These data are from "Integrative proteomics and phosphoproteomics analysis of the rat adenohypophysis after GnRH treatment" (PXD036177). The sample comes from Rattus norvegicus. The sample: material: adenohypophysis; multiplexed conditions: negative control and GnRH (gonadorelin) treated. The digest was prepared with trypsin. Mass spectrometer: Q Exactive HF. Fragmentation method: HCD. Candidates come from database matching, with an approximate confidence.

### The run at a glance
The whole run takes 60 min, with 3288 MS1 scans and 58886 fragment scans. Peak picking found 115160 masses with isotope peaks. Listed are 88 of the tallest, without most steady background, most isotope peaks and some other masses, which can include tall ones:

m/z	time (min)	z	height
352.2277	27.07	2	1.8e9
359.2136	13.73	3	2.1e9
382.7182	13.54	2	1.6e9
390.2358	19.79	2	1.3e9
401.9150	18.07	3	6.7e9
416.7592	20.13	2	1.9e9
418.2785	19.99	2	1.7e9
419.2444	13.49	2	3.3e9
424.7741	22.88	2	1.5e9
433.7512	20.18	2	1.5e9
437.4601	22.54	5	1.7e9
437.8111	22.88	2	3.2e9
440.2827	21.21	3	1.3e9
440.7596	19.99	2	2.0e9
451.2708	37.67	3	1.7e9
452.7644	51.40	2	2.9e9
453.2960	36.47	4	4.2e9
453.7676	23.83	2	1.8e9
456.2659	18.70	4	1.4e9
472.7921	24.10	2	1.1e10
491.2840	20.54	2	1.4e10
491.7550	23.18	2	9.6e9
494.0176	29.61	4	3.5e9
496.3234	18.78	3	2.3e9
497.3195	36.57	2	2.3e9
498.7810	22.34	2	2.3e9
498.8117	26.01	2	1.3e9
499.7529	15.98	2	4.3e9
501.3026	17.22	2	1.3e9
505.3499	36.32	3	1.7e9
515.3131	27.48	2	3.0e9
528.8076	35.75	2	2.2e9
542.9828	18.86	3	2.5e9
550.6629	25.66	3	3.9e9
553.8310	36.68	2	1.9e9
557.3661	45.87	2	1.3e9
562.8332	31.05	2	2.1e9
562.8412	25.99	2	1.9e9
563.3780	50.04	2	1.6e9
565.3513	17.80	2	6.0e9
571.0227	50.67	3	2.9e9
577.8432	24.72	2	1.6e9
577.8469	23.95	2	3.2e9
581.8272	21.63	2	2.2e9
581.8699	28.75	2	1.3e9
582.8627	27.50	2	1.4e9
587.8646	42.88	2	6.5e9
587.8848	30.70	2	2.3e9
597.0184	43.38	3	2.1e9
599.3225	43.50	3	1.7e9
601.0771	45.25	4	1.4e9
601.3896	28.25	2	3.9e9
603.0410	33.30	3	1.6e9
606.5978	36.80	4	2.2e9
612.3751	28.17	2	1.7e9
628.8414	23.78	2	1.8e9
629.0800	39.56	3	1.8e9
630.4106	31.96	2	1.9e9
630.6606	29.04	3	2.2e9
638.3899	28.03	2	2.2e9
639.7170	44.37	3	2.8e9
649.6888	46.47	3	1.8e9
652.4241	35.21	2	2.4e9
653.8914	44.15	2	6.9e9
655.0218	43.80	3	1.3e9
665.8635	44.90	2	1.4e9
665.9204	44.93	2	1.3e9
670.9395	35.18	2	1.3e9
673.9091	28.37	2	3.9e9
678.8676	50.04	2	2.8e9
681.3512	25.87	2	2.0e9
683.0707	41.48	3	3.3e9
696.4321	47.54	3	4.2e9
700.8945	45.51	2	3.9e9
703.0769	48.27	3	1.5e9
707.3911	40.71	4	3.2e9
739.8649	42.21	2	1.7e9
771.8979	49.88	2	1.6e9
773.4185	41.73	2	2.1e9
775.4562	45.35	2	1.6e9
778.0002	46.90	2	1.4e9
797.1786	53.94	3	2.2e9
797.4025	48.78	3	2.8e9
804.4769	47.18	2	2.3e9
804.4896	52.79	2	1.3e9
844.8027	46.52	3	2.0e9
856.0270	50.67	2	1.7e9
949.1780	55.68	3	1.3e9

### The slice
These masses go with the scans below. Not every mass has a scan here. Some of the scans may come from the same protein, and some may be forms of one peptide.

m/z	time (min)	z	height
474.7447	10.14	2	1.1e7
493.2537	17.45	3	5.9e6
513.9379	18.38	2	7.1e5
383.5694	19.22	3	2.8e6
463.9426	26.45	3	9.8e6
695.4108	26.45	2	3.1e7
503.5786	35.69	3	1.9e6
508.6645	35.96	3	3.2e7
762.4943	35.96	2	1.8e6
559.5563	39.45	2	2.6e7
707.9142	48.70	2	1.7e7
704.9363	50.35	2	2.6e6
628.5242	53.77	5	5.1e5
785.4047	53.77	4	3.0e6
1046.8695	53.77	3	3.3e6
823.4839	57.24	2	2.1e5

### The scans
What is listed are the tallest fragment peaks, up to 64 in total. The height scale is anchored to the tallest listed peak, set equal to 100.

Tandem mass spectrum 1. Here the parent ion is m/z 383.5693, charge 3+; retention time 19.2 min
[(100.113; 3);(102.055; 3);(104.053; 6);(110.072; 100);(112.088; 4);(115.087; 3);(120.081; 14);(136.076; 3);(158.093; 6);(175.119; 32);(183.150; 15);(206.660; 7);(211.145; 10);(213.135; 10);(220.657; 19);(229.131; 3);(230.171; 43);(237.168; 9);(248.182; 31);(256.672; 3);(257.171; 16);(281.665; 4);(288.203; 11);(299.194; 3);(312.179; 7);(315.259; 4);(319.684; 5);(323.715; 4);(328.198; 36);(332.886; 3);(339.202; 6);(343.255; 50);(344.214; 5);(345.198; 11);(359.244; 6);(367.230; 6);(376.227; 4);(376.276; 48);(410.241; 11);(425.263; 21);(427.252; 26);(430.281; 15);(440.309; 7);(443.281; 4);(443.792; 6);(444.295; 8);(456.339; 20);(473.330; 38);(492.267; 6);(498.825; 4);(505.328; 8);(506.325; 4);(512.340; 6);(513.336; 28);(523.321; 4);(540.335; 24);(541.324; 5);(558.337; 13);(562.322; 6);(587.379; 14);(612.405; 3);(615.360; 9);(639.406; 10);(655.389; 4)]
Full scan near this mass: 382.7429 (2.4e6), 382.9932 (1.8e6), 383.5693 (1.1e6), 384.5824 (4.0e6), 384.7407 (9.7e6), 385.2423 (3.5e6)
Annotation: 175.119 is y1 | 288.203 is y2 | 425.263 is y3 | 213.135 is y3²⁺ | 562.322 is y4 | 281.665 is y4²⁺ | 343.255 is b1 | 456.339 is b2 | 587.379 is b3 | 158.093 is y1-NH3 | 315.259 is a1 | 104.053 is imm. M | 110.072 is imm. H | 112.088 is imm. R-NH3 | 230.171 is cleaved tag
Putative peptide: [TMT6plex]-LLMHHIR (0.99)
Source protein: Dynamin-1-like protein (Dnm1l, O35303)

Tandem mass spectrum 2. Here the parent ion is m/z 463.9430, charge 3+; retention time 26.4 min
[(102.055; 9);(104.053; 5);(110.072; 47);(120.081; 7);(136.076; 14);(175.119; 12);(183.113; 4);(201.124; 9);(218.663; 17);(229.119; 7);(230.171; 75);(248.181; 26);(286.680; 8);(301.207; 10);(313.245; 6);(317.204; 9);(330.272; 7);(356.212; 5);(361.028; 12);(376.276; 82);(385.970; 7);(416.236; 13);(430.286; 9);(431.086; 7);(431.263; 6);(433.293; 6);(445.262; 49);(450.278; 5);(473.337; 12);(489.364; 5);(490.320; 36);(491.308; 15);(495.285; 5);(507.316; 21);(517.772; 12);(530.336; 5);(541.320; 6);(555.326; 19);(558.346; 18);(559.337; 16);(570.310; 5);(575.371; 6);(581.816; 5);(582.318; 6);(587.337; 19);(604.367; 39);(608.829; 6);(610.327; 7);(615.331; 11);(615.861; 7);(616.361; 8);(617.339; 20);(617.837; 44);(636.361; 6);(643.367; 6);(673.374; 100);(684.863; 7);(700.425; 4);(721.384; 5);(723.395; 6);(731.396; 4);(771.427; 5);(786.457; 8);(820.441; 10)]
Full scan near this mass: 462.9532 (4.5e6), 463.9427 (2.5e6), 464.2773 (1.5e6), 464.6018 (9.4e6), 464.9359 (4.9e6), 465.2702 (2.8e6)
Annotation: 376.276 is y1 | 490.320 is y2 | 604.367 is y3 | 317.204 is b1 | 445.262 is b2 | 558.346 is b3 | 673.374 is b4 | 786.457 is b5 | 587.337 is y3-NH3 | 700.425 is y4-NH3 | 541.320 is b3-NH3 | 230.171 is cleaved tag
Putative peptide: [TMT6plex]-SQLDINNK[TMT6plex] (0.99)
Source protein: Dynamin-1-like protein (Dnm1l, O35303)

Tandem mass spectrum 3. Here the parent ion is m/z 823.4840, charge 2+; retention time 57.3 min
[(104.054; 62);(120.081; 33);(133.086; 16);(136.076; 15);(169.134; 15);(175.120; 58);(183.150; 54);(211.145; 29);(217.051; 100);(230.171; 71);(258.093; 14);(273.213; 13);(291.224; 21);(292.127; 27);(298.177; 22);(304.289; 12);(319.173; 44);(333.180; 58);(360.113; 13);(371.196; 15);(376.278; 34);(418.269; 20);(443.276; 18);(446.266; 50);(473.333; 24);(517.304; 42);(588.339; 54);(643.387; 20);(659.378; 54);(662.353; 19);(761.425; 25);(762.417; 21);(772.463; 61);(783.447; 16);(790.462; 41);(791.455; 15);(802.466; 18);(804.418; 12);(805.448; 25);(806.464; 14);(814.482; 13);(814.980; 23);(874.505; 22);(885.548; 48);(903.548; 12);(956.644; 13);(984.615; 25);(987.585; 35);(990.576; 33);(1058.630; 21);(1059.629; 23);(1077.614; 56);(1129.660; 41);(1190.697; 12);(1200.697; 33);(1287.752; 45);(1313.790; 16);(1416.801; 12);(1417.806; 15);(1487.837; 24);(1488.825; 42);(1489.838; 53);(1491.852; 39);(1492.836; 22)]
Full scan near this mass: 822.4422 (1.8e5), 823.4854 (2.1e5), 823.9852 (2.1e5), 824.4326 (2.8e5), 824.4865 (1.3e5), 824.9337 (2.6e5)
Annotation: 175.120 is y1 | 319.173 is y3 | 662.353 is y6 | 761.425 is y7 | 874.505 is y8 | 987.585 is y9 | 1058.630 is y10 | 1129.660 is y11 | 1200.697 is y12 | 1313.790 is y13 | 333.180 is b1 | 446.266 is b2 | 517.304 is b3 | 588.339 is b4 | 659.378 is b5 | 772.463 is b6 | 885.548 is b7 | 984.615 is b8 | 418.269 is a2 | 814.482 is precursor-H2O²⁺ | 814.980 is precursor-NH3²⁺ | 230.171 is cleaved tag | 1059.629 is y10 iso1
Putative peptide: [TMT6plex]-CLAAALIVLTESGR (0.99)
Source protein: Pyruvate kinase PKM (Pkm, P11980)

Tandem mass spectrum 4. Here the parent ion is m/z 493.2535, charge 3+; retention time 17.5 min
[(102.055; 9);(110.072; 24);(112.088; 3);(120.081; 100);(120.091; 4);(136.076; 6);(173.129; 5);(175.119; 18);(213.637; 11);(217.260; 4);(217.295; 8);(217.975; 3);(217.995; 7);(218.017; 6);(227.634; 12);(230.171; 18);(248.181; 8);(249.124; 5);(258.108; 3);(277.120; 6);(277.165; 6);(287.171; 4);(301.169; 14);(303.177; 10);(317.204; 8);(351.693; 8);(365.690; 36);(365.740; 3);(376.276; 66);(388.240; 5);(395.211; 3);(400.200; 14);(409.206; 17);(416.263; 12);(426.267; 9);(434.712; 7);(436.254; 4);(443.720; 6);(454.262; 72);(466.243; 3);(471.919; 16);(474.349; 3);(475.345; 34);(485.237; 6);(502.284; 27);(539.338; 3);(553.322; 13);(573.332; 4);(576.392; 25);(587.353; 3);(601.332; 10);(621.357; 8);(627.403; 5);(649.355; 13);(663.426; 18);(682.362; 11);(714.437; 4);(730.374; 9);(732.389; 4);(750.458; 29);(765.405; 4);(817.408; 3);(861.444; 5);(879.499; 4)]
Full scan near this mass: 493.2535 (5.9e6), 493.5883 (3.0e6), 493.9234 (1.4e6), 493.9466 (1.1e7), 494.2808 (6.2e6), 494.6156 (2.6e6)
Annotation: 175.119 is y1 | 303.177 is y2 | 416.263 is y3 | 553.322 is y4 | 277.165 is y4²⁺ | 682.362 is y5 | 317.204 is b1 | 388.240 is b2 | 502.284 is b3 | 649.355 is b4 | 765.405 is y6-CH4SO | 732.389 is b5-CH4SO | 621.357 is a4 | 471.919 is precursor-CH4SO³⁺ | 102.055 is imm. E | 110.072 is imm. H | 112.088 is imm. R-NH3 | 120.081 is imm. F | 230.171 is cleaved tag
Putative peptide: [TMT6plex]-SANFM[Oxidation]EHIQR (0.99)
Source protein: E3 ubiquitin-protein ligase RNF114 (Rnf114, Q6J2U6)
Probably co-isolated: [TMT6plex]-SHFESSTVK[TMT6plex] [z=3] - 376.276 is y1 | 454.262 is b2 | 475.345 is y2 | 576.392 is y3 | 601.332 is b3 | 663.426 is y4 | 730.374 is b4 | 750.458 is y5 | 817.408 is b5 | 879.499 is y6

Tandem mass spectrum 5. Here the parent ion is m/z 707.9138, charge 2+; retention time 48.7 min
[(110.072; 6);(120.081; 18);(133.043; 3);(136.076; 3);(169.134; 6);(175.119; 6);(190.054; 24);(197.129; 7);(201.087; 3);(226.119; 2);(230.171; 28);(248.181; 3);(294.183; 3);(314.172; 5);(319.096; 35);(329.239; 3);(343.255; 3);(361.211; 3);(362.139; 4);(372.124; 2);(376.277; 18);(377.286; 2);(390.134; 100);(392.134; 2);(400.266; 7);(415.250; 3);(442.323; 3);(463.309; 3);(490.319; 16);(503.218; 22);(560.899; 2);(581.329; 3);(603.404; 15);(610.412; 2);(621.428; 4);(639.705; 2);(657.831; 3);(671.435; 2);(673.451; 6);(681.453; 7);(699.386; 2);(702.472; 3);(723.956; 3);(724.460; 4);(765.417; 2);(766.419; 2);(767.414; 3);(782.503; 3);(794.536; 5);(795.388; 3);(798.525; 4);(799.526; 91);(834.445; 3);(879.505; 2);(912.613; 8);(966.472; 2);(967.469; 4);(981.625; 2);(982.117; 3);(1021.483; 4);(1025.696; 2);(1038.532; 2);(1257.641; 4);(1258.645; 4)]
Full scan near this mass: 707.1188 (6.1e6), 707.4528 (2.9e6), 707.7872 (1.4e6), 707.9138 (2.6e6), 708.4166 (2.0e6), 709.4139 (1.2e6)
Annotation: 376.277 is y1 | 490.319 is y2 | 603.404 is y3 | 702.472 is y4 | 799.526 is y5 | 400.266 is y5²⁺ | 912.613 is y6 | 1025.696 is y7 | 190.054 is b1 | 319.096 is b2 | 390.134 is b3 | 503.218 is b4 | 782.503 is y5-NH3 | 372.124 is b3-H2O | 362.139 is a3 | 169.134 is internal-PV-CO | 197.129 is internal-PV | 201.087 is internal-EA | 314.172 is internal-EAL | 230.171 is cleaved tag
Putative peptide: [Acetyl]-M[Oxidation]EALIPVINK[TMT6plex] (0.99)
Source protein: Dynamin-1-like protein (Dnm1l, O35303)

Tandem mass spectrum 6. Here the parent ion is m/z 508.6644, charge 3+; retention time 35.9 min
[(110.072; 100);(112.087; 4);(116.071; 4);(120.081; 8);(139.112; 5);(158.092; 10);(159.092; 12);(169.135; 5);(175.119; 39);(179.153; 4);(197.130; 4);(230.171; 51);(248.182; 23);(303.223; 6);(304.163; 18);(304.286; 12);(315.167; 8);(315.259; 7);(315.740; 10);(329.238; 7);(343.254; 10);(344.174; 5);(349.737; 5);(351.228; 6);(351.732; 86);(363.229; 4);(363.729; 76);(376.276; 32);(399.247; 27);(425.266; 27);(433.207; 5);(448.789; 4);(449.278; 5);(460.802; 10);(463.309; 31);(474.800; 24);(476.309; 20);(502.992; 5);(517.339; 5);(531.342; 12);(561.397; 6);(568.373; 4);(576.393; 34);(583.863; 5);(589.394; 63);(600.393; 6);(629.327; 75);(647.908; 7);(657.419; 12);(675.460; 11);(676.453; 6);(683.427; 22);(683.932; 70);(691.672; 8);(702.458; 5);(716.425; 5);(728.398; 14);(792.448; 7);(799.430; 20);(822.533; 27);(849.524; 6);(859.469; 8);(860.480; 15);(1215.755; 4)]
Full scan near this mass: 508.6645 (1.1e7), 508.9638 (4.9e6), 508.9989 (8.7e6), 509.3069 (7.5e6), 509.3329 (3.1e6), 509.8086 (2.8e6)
Annotation: 376.276 is y1 | 463.309 is y2 | 576.393 is y3 | 675.460 is y4 | 822.533 is y5 | 702.458 is b2 | 351.732 is b2²⁺ | 849.524 is b3 | 425.266 is b3²⁺ | 474.800 is b4²⁺ | 531.342 is b5²⁺ | 502.992 is precursor-NH3³⁺ | 120.081 is imm. F | 230.171 is cleaved tag
Putative peptide: [TMT6plex]-K[TMT6plex]DFVLSK[TMT6plex] (0.99)
Source protein: E3 ubiquitin-protein ligase RNF114 (Rnf114, Q6J2U6)

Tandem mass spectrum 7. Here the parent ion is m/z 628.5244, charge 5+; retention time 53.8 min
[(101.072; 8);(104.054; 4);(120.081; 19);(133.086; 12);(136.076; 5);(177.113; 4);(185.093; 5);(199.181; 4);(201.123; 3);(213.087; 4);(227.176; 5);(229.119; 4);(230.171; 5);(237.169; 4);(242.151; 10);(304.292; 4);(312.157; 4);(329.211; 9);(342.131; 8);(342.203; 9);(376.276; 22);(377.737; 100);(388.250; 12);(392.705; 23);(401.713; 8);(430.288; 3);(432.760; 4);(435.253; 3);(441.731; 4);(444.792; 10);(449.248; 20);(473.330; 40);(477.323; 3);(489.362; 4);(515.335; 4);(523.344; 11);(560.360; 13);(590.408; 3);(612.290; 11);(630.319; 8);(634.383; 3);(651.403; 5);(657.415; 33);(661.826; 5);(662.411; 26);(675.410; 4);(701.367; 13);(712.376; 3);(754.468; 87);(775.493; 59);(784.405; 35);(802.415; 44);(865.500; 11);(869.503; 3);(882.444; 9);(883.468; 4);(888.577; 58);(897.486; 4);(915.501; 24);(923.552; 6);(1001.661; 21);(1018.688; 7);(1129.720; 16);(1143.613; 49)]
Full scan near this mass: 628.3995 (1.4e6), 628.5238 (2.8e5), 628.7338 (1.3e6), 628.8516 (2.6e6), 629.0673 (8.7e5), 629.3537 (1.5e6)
Annotation: 376.276 is y1 | 523.344 is y2 | 651.403 is y3 | 869.503 is y5 | 435.253 is y5²⁺ | 882.444 is b6 | 441.731 is b6²⁺ | 612.290 is b9²⁺ | 661.826 is b10²⁺ | 634.383 is y3-NH3 | 101.072 is imm. Q | 104.054 is imm. M | 120.081 is imm. F | 136.076 is imm. Y | 230.171 is cleaved tag
Putative peptide: [TMT6plex]-HGEEVTPEDVLSAAMYPDVFAQFK[TMT6plex] (0.90)
Source protein: Pyruvate carboxylase, mitochondrial (Pc, P52873)
Probably co-isolated: [TMT6plex]-ALTFLLLQPPSPK[TMT6plex] [z=3] - 473.330 is y2 | 560.360 is y3 | 657.415 is y4 | 662.411 is b4 | 754.468 is y5 | 775.493 is b5 | 888.577 is b6 | 1001.661 is b7 | 1129.720 is b8

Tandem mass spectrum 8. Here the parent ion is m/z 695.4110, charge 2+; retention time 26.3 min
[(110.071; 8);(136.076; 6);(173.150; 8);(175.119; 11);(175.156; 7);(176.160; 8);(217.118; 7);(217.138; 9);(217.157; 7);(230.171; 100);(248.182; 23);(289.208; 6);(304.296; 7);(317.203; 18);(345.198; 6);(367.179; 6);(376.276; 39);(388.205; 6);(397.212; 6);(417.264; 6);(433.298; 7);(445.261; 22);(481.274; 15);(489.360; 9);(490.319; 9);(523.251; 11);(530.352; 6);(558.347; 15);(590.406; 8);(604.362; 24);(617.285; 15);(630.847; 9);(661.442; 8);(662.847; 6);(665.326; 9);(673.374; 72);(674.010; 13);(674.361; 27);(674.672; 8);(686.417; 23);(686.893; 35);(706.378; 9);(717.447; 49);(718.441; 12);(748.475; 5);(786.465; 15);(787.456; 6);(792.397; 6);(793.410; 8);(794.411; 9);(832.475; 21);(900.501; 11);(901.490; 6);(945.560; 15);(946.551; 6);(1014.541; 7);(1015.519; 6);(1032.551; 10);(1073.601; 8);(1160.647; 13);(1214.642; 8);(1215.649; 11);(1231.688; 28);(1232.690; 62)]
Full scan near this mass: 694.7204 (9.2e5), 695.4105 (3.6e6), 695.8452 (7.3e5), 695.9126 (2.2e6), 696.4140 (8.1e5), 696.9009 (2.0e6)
Same neutral mass as scan 2, at another charge and at about the same time. Recurring here: that scan's b1, b2, b3, b4, b5, y1, y2 and y3.
Annotation: 376.276 is y1 | 490.319 is y2 | 604.362 is y3 | 717.447 is y4 | 832.475 is y5 | 945.560 is y6 | 317.203 is b1 | 445.261 is b2 | 558.347 is b3 | 673.374 is b4 | 786.465 is b5 | 900.501 is b6 | 1014.541 is b7 | 289.208 is a1 | 417.264 is a2 | 530.352 is a3 | 686.893 is precursor-NH3²⁺ | 230.171 is cleaved tag
Putative peptide: [TMT6plex]-SQLDINNK[TMT6plex] (0.99)
Source protein: Dynamin-1-like protein (Dnm1l, O35303)

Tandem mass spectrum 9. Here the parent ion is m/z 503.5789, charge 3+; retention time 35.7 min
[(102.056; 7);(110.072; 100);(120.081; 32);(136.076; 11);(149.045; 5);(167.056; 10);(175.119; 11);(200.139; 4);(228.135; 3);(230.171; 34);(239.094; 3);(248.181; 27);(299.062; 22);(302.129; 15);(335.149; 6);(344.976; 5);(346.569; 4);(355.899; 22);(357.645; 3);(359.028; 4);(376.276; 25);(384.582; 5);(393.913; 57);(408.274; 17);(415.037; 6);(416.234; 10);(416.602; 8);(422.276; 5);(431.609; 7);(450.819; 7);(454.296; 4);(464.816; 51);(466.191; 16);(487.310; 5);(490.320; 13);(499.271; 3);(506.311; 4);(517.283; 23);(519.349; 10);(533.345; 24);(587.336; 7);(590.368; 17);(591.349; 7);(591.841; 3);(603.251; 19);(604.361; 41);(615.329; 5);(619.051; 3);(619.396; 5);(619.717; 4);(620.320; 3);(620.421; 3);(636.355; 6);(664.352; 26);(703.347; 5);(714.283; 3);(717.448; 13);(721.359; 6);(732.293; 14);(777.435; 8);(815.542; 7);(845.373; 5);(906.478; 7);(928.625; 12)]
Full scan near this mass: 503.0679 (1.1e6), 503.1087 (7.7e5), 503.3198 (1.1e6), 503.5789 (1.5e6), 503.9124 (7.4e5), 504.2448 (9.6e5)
Annotation: 175.119 is y1 | 335.149 is y2 | 466.191 is y3 | 603.251 is y4 | 302.129 is y4²⁺ | 732.293 is y5 | 845.373 is y6 | 416.234 is b2 | 517.283 is b3 | 664.352 is b4 | 777.435 is b5 | 906.478 is b6 | 714.283 is y5-H2O | 357.645 is y5-H2O²⁺ | 499.271 is b3-H2O | 636.355 is a4 | 102.056 is imm. E | 110.072 is imm. H | 120.081 is imm. F | 230.171 is cleaved tag
Putative peptide: [TMT6plex]-ADTFLEHMC[Carbamidomethyl]R (0.99)
Source protein: Pyruvate kinase PKM (Pkm, P11980)

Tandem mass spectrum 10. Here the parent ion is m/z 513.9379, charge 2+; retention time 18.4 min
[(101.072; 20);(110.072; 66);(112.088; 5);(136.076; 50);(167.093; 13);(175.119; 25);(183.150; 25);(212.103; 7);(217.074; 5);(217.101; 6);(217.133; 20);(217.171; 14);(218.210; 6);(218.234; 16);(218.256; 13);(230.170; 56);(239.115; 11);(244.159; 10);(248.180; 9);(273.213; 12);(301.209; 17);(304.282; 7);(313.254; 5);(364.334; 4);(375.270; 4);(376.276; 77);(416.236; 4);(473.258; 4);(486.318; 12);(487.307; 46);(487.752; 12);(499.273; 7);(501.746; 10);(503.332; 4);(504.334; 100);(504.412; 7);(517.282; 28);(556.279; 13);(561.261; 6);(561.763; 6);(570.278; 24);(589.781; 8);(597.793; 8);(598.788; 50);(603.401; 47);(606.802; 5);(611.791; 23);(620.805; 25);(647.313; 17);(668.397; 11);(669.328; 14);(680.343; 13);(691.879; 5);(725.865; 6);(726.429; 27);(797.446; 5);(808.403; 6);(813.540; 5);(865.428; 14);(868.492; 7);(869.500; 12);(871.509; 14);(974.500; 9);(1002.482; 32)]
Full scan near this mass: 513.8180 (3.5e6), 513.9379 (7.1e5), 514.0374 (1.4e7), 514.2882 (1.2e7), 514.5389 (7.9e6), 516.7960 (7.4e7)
Annotation: no ion series assigned
Putative peptide: unidentified
Seems to contain ions of: [TMT6plex]-EGTYQGHHTPIVQK[TMT6plex] [z=4] - 376.276 is y1 | 416.236 is b2 | 504.334 is y2 | 517.282 is b3 | 603.401 is y3 | 680.343 is b4 | 808.403 is b5 | 813.540 is y5 | 865.428 is b6 | 1002.482 is b7

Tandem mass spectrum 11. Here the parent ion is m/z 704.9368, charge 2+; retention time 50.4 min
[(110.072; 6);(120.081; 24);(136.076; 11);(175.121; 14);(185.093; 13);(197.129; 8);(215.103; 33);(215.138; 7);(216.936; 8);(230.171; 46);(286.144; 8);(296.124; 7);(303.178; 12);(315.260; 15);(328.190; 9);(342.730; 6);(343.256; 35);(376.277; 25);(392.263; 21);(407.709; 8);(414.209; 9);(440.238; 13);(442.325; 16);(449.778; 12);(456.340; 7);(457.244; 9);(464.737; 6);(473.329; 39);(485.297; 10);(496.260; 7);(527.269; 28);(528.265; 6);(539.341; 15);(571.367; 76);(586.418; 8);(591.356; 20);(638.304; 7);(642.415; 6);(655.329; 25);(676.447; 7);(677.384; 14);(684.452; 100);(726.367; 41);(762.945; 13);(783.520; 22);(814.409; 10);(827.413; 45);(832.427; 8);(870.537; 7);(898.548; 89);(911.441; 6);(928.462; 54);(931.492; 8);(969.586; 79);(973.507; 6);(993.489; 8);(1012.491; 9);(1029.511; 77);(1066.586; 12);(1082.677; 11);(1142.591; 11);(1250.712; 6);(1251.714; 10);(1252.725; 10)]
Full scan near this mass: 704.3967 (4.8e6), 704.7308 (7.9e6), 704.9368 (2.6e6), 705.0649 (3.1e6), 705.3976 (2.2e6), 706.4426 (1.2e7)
Annotation: 376.277 is y1 | 539.341 is y2 | 343.256 is b1 | 456.340 is b2 | 642.415 is b3 | 870.537 is b5 | 315.260 is a1 | 136.076 is imm. Y | 230.171 is cleaved tag
Putative peptide: [TMT6plex]-ILWLDYK[TMT6plex] (0.50)
Source protein: Pyruvate kinase PKM (Pkm, P11980), if the peptide is right

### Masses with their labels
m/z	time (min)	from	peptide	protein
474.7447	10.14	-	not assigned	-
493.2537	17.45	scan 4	[TMT6plex]-SANFM[Oxidation]EHIQR	Rnf114
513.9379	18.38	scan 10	not assigned	-
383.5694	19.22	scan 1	[TMT6plex]-LLMHHIR	Dnm1l
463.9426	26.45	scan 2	[TMT6plex]-SQLDINNK[TMT6plex]	Dnm1l
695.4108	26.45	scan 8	[TMT6plex]-SQLDINNK[TMT6plex]	Dnm1l
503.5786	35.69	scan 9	[TMT6plex]-ADTFLEHMC[Carbamidomethyl]R	Pkm
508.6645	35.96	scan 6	[TMT6plex]-K[TMT6plex]DFVLSK[TMT6plex]	Rnf114
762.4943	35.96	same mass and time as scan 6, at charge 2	[TMT6plex]-K[TMT6plex]DFVLSK[TMT6plex]	Rnf114
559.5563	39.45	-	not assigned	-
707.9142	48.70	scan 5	[Acetyl]-M[Oxidation]EALIPVINK[TMT6plex]	Dnm1l
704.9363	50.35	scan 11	[TMT6plex]-ILWLDYK[TMT6plex] (only a guess)	Pkm, if the peptide is right
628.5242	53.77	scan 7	[TMT6plex]-HGEEVTPEDVLSAAMYPDVFAQFK[TMT6plex]	Pc
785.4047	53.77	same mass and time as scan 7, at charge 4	[TMT6plex]-HGEEVTPEDVLSAAMYPDVFAQFK[TMT6plex]	Pc
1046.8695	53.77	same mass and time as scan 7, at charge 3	[TMT6plex]-HGEEVTPEDVLSAAMYPDVFAQFK[TMT6plex]	Pc
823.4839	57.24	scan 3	[TMT6plex]-CLAAALIVLTESGR	Pkm

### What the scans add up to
- Scans 1, 2, 5 and 8: 3 peptides of Dynamin-1-like protein (Dnm1l, O35303). These scans cover residues 1-10, 261-268 and 305-311 of its 755 residues.
- Scans 3 and 9: 2 peptides of Pyruvate kinase PKM (Pkm, P11980). These scans cover residues 23-32 and 423-436 of its 531 residues. Scan 11 may belong here too.
- Scans 4 and 6: 2 peptides of E3 ubiquitin-protein ligase RNF114 (Rnf114, Q6J2U6). These scans cover residues 97-103 and 189-198 of its 229 residues.